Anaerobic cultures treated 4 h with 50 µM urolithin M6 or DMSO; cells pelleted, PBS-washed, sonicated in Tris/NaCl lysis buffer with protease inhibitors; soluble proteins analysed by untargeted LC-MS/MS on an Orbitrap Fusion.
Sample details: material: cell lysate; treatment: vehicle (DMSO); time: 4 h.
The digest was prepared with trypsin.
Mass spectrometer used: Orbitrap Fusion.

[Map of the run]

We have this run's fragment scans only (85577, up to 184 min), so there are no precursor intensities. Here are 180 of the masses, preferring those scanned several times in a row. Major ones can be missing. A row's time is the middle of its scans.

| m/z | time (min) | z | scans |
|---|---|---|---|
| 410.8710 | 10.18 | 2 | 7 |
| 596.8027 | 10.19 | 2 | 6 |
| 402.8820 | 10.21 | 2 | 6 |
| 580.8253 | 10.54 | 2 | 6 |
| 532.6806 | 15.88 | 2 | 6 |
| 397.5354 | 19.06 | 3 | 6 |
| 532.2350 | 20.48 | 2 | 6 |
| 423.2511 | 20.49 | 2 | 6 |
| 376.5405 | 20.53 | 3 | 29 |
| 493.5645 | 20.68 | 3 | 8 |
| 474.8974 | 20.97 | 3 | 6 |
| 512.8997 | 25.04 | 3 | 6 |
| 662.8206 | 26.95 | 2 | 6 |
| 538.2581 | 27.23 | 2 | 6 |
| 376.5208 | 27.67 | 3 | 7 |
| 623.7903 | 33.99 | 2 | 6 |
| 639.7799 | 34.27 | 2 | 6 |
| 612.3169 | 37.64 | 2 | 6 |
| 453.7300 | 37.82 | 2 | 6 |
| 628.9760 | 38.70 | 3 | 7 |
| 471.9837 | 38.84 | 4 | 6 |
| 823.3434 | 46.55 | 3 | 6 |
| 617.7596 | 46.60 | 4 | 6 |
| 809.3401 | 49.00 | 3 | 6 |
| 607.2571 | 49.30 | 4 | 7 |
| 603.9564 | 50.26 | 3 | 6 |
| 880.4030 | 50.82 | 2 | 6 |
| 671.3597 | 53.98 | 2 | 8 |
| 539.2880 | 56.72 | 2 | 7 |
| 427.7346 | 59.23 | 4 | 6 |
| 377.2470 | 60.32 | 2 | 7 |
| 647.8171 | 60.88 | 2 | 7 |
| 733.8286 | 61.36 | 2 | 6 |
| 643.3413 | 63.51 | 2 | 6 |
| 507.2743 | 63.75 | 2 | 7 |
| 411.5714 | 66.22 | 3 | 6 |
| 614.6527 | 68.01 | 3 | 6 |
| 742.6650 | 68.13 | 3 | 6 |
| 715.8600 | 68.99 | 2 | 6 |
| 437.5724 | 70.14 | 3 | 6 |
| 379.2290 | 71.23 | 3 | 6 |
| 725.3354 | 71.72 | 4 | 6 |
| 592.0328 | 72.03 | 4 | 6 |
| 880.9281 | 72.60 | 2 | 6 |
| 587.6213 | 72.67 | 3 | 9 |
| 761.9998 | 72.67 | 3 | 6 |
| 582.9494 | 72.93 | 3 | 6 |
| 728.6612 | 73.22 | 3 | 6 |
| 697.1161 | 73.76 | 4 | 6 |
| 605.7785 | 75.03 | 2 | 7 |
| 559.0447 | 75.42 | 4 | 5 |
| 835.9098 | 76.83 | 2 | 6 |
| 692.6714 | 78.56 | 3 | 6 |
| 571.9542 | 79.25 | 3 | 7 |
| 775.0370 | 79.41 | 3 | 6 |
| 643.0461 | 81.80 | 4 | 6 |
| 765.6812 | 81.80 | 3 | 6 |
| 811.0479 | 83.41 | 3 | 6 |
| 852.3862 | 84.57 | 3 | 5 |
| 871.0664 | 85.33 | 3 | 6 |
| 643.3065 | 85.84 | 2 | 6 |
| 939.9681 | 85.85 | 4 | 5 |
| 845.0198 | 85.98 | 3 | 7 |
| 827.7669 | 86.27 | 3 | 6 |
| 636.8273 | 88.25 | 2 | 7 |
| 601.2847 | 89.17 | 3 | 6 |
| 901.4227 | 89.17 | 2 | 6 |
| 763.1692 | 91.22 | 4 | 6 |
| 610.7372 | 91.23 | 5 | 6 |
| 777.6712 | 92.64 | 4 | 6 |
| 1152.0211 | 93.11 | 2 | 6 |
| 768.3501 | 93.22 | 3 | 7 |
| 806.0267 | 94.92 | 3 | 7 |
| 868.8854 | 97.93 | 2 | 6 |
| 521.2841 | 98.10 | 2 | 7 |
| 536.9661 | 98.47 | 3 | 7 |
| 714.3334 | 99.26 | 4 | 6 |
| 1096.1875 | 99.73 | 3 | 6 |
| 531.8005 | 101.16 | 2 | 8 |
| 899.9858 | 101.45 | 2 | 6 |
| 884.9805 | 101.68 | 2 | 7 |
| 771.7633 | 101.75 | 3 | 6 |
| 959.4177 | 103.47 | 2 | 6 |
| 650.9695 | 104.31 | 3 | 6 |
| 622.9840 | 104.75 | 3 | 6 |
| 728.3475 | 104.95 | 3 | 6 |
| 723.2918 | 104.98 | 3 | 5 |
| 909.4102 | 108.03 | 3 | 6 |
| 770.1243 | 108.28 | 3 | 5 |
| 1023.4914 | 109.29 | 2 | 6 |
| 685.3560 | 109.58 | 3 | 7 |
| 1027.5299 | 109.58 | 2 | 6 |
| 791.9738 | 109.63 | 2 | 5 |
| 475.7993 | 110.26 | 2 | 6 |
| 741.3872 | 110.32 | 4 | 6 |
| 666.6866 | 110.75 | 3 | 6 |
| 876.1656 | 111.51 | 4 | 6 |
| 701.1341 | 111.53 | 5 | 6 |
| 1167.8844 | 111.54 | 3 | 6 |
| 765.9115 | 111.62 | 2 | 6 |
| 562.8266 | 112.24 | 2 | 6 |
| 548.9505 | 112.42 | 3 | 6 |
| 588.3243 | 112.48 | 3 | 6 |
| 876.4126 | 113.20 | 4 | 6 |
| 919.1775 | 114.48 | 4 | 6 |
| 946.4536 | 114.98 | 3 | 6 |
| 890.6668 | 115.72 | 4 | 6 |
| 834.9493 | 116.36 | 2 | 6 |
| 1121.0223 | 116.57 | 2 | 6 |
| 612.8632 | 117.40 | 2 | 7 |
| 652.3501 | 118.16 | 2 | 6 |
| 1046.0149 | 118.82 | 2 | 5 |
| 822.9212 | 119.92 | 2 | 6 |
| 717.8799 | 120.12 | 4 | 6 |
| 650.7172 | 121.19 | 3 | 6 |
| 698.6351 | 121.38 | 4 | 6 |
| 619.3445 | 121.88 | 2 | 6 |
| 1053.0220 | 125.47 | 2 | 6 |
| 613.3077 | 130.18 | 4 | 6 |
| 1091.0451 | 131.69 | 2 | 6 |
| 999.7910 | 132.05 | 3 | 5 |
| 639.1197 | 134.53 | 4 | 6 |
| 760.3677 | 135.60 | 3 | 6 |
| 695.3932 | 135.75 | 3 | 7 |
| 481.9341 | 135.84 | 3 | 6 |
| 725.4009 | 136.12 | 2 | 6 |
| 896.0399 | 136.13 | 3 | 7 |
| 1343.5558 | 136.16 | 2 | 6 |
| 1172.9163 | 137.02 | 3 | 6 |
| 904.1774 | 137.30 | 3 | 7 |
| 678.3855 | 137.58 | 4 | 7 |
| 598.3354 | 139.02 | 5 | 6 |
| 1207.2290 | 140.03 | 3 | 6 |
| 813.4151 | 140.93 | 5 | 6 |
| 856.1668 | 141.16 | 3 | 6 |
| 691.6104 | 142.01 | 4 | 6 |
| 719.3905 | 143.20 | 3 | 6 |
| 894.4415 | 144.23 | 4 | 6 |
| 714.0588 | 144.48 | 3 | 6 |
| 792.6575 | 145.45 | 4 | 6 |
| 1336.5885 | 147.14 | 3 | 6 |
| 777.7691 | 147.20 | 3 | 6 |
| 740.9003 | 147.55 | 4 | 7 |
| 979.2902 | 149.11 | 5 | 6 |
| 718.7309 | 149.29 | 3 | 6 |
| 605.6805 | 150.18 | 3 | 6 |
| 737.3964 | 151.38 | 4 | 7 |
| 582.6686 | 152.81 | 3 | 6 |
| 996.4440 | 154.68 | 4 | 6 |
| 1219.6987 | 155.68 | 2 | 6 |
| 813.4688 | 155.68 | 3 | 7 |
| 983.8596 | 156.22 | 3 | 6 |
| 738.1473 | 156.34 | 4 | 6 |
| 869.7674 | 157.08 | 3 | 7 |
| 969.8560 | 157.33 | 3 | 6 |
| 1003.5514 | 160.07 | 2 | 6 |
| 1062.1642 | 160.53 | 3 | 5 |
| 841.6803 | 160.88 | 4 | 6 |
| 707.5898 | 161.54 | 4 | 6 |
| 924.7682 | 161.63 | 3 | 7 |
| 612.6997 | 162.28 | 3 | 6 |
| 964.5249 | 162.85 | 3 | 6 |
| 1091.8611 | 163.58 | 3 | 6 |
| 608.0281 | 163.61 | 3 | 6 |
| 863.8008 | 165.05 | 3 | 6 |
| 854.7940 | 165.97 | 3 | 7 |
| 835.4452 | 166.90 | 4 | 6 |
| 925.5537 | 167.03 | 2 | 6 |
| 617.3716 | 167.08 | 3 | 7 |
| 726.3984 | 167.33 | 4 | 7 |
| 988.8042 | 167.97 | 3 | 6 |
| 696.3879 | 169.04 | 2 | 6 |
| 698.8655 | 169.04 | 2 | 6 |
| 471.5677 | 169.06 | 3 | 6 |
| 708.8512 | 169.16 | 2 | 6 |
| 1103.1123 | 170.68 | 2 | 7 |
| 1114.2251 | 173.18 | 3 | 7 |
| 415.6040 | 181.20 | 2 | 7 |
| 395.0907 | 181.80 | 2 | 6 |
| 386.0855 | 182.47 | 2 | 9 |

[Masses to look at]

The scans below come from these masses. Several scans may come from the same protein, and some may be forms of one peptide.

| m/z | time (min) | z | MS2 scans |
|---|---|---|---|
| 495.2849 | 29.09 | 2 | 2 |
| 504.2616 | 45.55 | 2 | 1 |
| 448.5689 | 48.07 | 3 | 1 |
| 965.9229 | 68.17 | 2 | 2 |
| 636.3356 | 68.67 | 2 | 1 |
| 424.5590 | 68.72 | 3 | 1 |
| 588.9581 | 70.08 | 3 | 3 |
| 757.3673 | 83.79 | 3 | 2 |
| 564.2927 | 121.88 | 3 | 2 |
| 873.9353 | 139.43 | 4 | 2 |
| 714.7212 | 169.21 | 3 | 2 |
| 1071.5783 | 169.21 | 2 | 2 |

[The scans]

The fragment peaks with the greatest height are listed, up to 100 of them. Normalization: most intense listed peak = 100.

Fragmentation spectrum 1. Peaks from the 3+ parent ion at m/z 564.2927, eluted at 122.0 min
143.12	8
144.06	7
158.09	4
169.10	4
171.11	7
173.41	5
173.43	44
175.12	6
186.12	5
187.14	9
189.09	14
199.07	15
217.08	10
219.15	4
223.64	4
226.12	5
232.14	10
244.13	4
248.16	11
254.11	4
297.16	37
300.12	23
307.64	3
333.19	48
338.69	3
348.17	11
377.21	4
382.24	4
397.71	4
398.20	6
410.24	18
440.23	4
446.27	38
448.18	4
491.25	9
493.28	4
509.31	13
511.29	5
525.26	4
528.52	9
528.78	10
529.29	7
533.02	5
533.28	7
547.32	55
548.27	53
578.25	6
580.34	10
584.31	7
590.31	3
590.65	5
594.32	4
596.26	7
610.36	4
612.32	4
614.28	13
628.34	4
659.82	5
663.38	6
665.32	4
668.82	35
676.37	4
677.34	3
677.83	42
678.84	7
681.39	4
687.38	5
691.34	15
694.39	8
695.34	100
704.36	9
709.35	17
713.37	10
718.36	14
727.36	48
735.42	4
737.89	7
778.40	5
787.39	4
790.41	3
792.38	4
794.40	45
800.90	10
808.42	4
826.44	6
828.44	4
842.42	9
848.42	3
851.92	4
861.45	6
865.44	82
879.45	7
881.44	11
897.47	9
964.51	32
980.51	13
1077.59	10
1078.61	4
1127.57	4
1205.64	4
Top candidate: no reliable match

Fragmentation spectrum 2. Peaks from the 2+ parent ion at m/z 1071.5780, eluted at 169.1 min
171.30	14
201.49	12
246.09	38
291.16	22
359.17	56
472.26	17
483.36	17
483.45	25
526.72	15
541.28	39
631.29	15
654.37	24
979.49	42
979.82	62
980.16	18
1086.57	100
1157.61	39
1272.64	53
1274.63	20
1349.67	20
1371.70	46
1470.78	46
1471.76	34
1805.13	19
Top candidate: MNIISIVVDAPQDAISALSGK 90%
Source protein: Putative iron-only hydrogenase system regulator (CLOSTASPAR_03917, C0D3S6, [Clostridium] asparagiforme)
Matched peaks: y3 at 291.16; y11 at 1086.57; y12 at 1157.61; y13 at 1272.64; y14 at 1371.70; y15 at 1470.78; b2 at 246.09; b3 at 359.17; b4 at 472.26; b5-H2O at 541.28; b6-H2O at 654.37

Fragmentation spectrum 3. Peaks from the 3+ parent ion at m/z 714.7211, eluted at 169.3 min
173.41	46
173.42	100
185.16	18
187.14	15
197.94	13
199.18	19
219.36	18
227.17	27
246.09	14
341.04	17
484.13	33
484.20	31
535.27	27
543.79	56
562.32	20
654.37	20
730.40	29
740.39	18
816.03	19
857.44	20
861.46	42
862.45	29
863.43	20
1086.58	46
Top candidate: MNIISIVVDAPQDAISALSGK 60%
Source protein: Putative iron-only hydrogenase system regulator (CLOSTASPAR_03917, C0D3S6, [Clostridium] asparagiforme), if the peptide is right
Matched peaks: y6 at 562.32; y9 at 861.46; y11 at 1086.58; y11++ at 543.79; b2 at 246.09; y11-NH3++ at 535.27

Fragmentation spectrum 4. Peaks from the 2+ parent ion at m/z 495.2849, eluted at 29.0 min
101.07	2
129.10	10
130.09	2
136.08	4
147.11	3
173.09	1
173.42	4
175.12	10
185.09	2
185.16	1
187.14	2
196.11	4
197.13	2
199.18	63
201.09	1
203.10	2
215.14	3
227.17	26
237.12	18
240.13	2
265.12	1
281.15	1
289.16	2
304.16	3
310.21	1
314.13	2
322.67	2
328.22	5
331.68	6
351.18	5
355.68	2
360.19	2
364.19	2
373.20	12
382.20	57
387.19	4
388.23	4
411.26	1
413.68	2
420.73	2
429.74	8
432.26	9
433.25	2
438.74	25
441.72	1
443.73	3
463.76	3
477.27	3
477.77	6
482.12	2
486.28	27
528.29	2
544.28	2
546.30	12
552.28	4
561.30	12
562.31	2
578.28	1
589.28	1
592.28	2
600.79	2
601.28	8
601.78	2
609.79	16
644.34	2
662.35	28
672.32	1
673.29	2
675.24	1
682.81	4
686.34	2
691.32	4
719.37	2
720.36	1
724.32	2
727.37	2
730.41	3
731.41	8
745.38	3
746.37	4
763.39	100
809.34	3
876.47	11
Top candidate: LLTTEKER 99%
Source protein: Sodium ion-translocating decarboxylase subunit beta (GPL26_09420, A0AA41FEU9, Enterocloster citroniae)
Matched peaks: y1 at 175.12; y2 at 304.16; y3 at 432.26; y4 at 561.30; y4++ at 281.15; y5 at 662.35; y5++ at 331.68; y6 at 763.39; y6++ at 382.20; y7 at 876.47; y7++ at 438.74; b2 at 227.17; b3 at 328.22; y5-H2O++ at 322.67; y6-H2O at 745.38; y6-NH3 at 746.37; y6-H2O++ at 373.20; y7-H2O++ at 429.74; b3-H2O at 310.21; b4-H2O at 411.26; a2 at 199.18; parent-H2O++ at 486.28; int TT-H2O at 185.09; int LT-CO at 187.14; int LT-H2O at 197.13; int TT at 203.10; int LT at 215.14

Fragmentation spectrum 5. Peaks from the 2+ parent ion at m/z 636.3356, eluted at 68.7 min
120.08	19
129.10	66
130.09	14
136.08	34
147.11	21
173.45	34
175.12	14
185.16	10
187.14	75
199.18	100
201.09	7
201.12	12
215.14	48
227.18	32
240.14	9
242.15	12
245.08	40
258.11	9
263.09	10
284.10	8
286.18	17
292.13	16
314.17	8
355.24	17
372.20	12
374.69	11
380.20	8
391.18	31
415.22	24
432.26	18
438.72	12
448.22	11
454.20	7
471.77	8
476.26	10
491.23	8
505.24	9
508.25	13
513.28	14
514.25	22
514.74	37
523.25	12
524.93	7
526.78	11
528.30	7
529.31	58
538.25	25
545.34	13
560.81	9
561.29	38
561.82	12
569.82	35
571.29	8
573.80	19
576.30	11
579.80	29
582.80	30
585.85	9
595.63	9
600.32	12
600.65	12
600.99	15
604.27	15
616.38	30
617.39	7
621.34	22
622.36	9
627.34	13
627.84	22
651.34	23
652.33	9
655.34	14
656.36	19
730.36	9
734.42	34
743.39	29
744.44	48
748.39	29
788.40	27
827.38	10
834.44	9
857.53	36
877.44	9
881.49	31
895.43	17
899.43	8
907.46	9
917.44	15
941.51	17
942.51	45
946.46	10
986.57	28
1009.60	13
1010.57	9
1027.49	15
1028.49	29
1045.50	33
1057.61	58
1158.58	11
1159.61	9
Top candidate: IIQEHLFKED 99%
Source protein: C_GCAxxG_C_C family probable redox protein (ABID13_000651, A0A3E2VIR0, Enterocloster citroniae)
Matched peaks: y2 at 263.09; y3 at 391.18; y4 at 538.25; y5 at 651.34; y6 at 788.40; y7 at 917.44; y8 at 1045.50; y8++ at 523.25; y9 at 1158.58; y9++ at 579.80; b2 at 227.18; b3 at 355.24; b5 at 621.34; b6 at 734.42; b7 at 881.49; b8 at 1009.60; b9++ at 569.82; y2-H2O at 245.08; y7-H2O at 899.43; y8-H2O at 1027.49; y8-NH3 at 1028.49; y8-H2O++ at 514.25; y8-NH3++ at 514.74; y9-NH3++ at 571.29; b9-H2O++ at 560.81; a2 at 199.18; int EHL at 380.20; int IQEH at 508.25; imm F at 120.08
Likely also present: TLAELQAIREK, 2+, precursor 636.37. Ions: y1 at 147.11; b2 at 215.14; b3 at 286.18; b4 at 415.22; y3 at 432.26; y4 at 545.34; y5 at 616.38; b6 at 656.36; y6 at 744.44; y7 at 857.53; y8 at 986.57; y9 at 1057.61

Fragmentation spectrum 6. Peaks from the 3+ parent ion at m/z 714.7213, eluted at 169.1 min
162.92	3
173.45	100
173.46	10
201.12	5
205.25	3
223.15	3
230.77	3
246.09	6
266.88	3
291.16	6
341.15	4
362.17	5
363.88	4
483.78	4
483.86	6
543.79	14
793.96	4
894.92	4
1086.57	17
The same neutral mass as scan 2, at another charge and at about the same time. Shared peaks include that scan's b2, y3 and y11.
Top candidate: MNIISIVVDAPQDAISALSGK 60%
Source protein: Putative iron-only hydrogenase system regulator (CLOSTASPAR_03917, C0D3S6, [Clostridium] asparagiforme), if the peptide is right
Matched peaks: y3 at 291.16; y11 at 1086.57; y11++ at 543.79; b2 at 246.09; int PQD at 341.15

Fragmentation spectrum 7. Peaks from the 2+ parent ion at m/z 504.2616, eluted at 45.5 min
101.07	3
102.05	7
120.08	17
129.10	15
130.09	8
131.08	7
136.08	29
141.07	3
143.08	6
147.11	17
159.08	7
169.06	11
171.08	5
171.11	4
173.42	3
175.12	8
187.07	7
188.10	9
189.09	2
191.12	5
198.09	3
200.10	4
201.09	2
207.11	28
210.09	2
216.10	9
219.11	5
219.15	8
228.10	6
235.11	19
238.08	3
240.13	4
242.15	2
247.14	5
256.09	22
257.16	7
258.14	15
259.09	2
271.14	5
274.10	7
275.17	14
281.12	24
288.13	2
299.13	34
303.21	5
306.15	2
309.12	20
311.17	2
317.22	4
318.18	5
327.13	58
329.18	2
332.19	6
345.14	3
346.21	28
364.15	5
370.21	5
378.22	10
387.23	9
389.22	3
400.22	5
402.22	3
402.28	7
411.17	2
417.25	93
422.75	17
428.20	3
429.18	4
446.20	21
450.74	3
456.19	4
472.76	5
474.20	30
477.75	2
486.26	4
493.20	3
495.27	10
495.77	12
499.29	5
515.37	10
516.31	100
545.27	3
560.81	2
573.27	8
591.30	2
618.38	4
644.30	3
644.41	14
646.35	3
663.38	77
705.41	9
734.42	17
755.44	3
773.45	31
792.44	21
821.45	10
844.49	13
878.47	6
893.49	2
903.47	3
Top candidate: EGSAFVAAQK 99%
Source protein: Aspartate carbamoyltransferase (pyrB, A0A3E2VGE1, Enterocloster citroniae)
Matched peaks: y1 at 147.11; y2 at 275.17; y3 at 346.21; y4 at 417.25; y5 at 516.31; y6 at 663.38; y6++ at 332.19; y7 at 734.42; y8 at 821.45; y9 at 878.47; b2 at 187.07; b3 at 274.10; b4 at 345.14; y1-H2O at 129.10; y1-NH3 at 130.09; y2-H2O at 257.16; y2-NH3 at 258.14; y3-NH3 at 329.18; y4-NH3 at 400.22; y5-NH3 at 499.29; y6-NH3 at 646.35; y8-H2O++ at 402.22; b2-H2O at 169.06; b3-H2O at 256.09; b4-H2O at 327.13; b5-H2O at 474.20; b6-H2O at 573.27; b7-H2O at 644.30; a1 at 102.05; a2 at 159.08; int AA at 143.08; int VA at 171.11; int AF-CO at 191.12; int GSA-H2O at 198.09; int AQ at 200.10; int GSA at 216.10; int AF at 219.11; int FV-CO at 219.15; int VAA at 242.15; int FV at 247.14; int AAQ at 271.14; int SAF-H2O at 288.13; int SAF at 306.15; int AFV at 318.18; int VAAQ at 370.21; int AFVA at 389.22; imm Q at 101.07; imm F at 120.08
Likely also present: YAEELVKR, 2+, precursor 504.28. Ions: y1 at 175.12; b2 at 235.11; y2 at 303.21; b3 at 364.15; y3 at 402.28; y4 at 515.37; y5 at 644.41; y6 at 773.45; y7 at 844.49

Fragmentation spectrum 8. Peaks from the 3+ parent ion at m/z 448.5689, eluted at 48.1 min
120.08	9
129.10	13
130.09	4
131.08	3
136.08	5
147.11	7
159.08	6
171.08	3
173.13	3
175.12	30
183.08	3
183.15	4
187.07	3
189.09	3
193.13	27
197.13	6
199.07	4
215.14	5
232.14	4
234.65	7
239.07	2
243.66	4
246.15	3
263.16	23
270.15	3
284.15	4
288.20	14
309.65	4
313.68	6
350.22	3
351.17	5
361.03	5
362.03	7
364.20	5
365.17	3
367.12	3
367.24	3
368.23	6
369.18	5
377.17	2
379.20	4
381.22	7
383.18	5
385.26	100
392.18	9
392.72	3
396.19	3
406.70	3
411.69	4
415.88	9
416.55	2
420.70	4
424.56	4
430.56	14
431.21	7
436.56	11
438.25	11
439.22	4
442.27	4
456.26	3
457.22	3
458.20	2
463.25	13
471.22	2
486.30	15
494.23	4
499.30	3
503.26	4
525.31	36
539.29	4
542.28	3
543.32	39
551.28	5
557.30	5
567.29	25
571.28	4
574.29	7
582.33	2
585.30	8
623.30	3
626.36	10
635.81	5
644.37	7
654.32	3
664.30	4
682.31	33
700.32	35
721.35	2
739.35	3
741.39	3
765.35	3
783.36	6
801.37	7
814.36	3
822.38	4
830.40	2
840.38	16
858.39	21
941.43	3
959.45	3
Top candidate: ELRGEDTGTPLR 99%
Source protein: C_GCAxxG_C_C family probable redox protein (ABID13_000651, A0A3E2VIR0, Enterocloster citroniae)
Matched peaks: y1 at 175.12; y2 at 288.20; y3 at 385.26; y3++ at 193.13; y4 at 486.30; y4++ at 243.66; y5 at 543.32; y6 at 644.37; y10++ at 551.28; b4 at 456.26; b5 at 585.30; b6 at 700.32; b7 at 801.37; b8 at 858.39; b9 at 959.45; y3-H2O at 367.24; y3-NH3 at 368.23; y4-H2O++ at 234.65; y5-H2O at 525.31; y5-H2O++ at 263.16; y6-H2O at 626.36; y6-H2O++ at 313.68; y7-H2O at 741.39; y10-H2O++ at 542.28; b3-H2O at 381.22; b4-H2O at 438.25; b5-H2O at 567.29; b5-H2O++ at 284.15; b6-H2O at 682.31; b7-H2O at 783.36; b7-H2O++ at 392.18; b8-H2O at 840.38; b8-H2O++ at 420.70; b9-H2O at 941.43; b9-H2O++ at 471.22; a2 at 215.14; a5 at 557.30; a8 at 830.40; int TG-CO at 131.08; int TG at 159.08; int GE at 187.07; int RGED at 458.20

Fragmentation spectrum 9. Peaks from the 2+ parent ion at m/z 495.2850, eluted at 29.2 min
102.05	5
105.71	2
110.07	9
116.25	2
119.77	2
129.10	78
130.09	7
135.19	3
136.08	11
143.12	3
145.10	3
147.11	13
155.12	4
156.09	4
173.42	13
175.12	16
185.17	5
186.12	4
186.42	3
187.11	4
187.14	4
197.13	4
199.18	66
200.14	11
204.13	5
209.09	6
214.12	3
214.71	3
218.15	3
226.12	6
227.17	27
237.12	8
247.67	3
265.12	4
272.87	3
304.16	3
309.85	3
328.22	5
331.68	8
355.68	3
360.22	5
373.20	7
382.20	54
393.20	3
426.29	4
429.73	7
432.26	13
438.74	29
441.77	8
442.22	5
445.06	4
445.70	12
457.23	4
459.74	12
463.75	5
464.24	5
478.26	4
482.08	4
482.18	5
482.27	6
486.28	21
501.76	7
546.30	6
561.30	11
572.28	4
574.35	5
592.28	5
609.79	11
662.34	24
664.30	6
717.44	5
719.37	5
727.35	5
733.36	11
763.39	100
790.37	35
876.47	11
The same precursor as scan 4 and at about the same time. The peaks in common include that scan's y3, y4, y5, y5++, y6, y6++, y7 and y7++.
Top candidate: LLTTEKER 99%
Source protein: Sodium ion-translocating decarboxylase subunit beta (GPL26_09420, A0AA41FEU9, Enterocloster citroniae)
Matched peaks: y1 at 175.12; y2 at 304.16; y3 at 432.26; y4 at 561.30; y5 at 662.34; y5++ at 331.68; y6 at 763.39; y6++ at 382.20; y7 at 876.47; y7++ at 438.74; b2 at 227.17; b3 at 328.22; y6-H2O++ at 373.20; y7-H2O++ at 429.73; a2 at 199.18; parent-H2O++ at 486.28; imm E at 102.05

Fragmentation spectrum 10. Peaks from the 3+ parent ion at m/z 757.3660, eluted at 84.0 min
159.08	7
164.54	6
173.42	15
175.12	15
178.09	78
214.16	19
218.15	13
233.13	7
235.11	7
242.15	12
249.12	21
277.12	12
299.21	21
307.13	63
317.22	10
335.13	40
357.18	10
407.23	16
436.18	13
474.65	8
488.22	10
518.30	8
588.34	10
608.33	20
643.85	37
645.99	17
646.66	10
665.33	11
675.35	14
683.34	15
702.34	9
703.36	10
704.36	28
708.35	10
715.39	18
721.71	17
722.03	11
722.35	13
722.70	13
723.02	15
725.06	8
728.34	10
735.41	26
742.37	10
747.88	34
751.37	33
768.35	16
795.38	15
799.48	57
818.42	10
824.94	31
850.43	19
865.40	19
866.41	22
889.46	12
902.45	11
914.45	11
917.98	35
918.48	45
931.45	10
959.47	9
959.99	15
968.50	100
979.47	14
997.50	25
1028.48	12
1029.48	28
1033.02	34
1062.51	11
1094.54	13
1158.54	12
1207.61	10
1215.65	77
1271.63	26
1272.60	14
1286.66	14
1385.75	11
Top candidate: no peptide assigned

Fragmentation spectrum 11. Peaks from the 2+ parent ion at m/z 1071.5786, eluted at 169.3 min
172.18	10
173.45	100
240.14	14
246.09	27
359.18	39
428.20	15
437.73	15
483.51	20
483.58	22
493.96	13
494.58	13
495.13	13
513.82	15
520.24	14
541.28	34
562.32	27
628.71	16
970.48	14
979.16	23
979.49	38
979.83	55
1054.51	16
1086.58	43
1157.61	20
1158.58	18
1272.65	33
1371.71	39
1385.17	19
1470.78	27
The same precursor as scan 2 and at about the same time. Recurring here: scan 2's b2, b3, y11, y12, y13, y14 and y15.
Top candidate: MNIISIVVDAPQDAISALSGK 90%
Source protein: Putative iron-only hydrogenase system regulator (CLOSTASPAR_03917, C0D3S6, [Clostridium] asparagiforme)
Matched peaks: y6 at 562.32; y11 at 1086.58; y12 at 1157.61; y13 at 1272.65; y14 at 1371.71; y15 at 1470.78; b2 at 246.09; b3 at 359.18; b5-H2O at 541.28

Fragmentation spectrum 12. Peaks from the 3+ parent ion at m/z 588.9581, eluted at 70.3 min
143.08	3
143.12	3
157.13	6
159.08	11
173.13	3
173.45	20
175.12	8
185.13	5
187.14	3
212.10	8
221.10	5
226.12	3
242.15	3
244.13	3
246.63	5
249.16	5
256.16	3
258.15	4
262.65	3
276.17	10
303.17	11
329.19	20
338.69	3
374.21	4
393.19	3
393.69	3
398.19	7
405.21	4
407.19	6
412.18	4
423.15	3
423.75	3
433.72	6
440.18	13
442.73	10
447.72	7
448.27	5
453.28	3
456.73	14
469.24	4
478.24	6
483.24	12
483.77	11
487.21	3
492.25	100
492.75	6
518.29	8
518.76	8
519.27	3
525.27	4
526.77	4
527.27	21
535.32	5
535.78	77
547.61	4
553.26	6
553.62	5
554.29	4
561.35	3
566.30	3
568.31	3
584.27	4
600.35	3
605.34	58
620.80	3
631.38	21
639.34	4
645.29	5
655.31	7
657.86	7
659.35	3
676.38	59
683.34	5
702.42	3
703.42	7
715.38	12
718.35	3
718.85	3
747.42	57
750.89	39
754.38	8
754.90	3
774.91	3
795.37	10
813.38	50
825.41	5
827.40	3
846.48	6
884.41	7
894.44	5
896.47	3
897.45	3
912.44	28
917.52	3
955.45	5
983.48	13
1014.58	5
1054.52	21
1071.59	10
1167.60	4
Top candidate: none found

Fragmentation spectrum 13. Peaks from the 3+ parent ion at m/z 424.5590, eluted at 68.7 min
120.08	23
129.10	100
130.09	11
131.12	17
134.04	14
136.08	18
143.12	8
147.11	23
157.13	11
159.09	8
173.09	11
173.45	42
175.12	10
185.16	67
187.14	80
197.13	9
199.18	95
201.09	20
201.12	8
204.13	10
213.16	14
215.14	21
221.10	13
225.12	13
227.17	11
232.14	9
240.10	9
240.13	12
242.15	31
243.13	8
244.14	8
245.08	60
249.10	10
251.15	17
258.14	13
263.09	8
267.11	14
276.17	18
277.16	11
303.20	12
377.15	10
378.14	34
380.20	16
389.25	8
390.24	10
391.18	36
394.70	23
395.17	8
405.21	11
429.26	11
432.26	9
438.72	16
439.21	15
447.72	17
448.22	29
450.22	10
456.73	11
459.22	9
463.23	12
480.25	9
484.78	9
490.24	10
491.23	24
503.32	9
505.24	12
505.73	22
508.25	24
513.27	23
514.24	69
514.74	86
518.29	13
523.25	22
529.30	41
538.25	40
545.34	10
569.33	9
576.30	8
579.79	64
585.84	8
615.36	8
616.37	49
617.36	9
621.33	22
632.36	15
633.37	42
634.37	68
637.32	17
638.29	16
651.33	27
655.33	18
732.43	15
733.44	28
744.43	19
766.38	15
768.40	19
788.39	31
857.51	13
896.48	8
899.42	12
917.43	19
Same neutral mass as scan 5, at another charge and at about the same time. The peaks in common include scan 5's y2, y3, y4, y5, y6, y7, y8++ and y9++.
Top candidate: IIQEHLFKED 99%
Source protein: C_GCAxxG_C_C family probable redox protein (ABID13_000651, A0A3E2VIR0, Enterocloster citroniae)
Matched peaks: y1 at 134.04; y2 at 263.09; y3 at 391.18; y4 at 538.25; y5 at 651.33; y6 at 788.39; y6++ at 394.70; y7 at 917.43; y7++ at 459.22; y8++ at 523.25; y9++ at 579.79; b2 at 227.17; b5 at 621.33; y2-H2O at 245.08; y7-H2O at 899.42; y7-H2O++ at 450.22; y8-H2O++ at 514.24; y8-NH3++ at 514.74; a2 at 199.18; int QEH-H2O at 377.15; int QEH at 395.17; int FKE at 405.21; int IQEH at 508.25; int LFKE at 518.29; imm F at 120.08

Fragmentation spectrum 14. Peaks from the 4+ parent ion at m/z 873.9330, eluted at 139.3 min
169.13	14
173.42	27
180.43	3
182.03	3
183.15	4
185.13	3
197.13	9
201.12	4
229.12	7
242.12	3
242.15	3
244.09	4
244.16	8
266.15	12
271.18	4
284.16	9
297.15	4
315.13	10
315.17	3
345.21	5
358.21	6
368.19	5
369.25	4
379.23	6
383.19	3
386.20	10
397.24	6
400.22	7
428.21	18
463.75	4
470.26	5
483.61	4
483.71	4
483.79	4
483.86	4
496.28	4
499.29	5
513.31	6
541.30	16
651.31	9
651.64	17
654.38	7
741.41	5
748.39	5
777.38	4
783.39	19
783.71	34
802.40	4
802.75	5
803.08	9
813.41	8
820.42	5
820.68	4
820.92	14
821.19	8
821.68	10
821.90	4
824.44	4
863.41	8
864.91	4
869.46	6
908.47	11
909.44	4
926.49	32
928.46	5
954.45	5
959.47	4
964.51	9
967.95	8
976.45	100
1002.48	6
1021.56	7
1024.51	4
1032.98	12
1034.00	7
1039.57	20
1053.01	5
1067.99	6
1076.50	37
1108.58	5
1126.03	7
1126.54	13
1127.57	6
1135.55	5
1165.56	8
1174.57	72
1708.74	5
Top candidate: unknown

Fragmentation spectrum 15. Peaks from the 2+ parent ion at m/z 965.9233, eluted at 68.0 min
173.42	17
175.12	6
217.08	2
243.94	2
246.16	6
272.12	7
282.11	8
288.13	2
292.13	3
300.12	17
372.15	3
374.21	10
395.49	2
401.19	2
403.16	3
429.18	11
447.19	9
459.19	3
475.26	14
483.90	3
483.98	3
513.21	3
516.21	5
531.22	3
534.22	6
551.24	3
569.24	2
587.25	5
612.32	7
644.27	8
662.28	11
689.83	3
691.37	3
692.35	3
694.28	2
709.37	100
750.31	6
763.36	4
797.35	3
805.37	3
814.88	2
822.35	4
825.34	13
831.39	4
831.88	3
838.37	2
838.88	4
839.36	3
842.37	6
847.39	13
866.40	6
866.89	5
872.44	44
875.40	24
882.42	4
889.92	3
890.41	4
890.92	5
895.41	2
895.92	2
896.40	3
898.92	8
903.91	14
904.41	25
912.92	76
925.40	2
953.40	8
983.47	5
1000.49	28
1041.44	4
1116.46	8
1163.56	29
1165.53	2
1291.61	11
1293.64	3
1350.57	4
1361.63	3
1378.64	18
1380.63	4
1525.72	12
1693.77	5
Top candidate: no reliable match

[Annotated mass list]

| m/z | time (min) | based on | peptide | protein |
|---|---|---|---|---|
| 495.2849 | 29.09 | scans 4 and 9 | LLTTEKER | Sodium ion-translocating decarboxylase subunit beta (A0AA41FEU9) |
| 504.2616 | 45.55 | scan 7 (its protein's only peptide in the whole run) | EGSAFVAAQK | pyrB (rests on one peptide) |
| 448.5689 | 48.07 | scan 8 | ELRGEDTGTPLR | C_GCAxxG_C_C family probable redox protein (A0A3E2VIR0) |
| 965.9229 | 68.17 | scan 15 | unknown | - |
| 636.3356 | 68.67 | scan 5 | IIQEHLFKED | C_GCAxxG_C_C family probable redox protein (A0A3E2VIR0) |
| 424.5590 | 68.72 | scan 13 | IIQEHLFKED | C_GCAxxG_C_C family probable redox protein (A0A3E2VIR0) |
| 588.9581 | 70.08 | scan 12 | unknown | - |
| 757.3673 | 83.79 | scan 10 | unknown | - |
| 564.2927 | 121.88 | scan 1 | unknown | - |
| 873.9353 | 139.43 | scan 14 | unknown | - |
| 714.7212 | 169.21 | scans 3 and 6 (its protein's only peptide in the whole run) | MNIISIVVDAPQDAISALSGK (uncertain) | Putative iron-only hydrogenase system regulator (C0D3S6), if the peptide is right (rests on one peptide) |
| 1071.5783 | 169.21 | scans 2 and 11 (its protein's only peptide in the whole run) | MNIISIVVDAPQDAISALSGK | Putative iron-only hydrogenase system regulator (C0D3S6) (rests on one peptide) |

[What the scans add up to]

- Scans 5, 8 and 13: 2 peptides of C_GCAxxG_C_C family probable redox protein (ABID13_000651, A0A3E2VIR0, Enterocloster citroniae). These scans cover residues 111-122 and 134-143 of its 143 residues.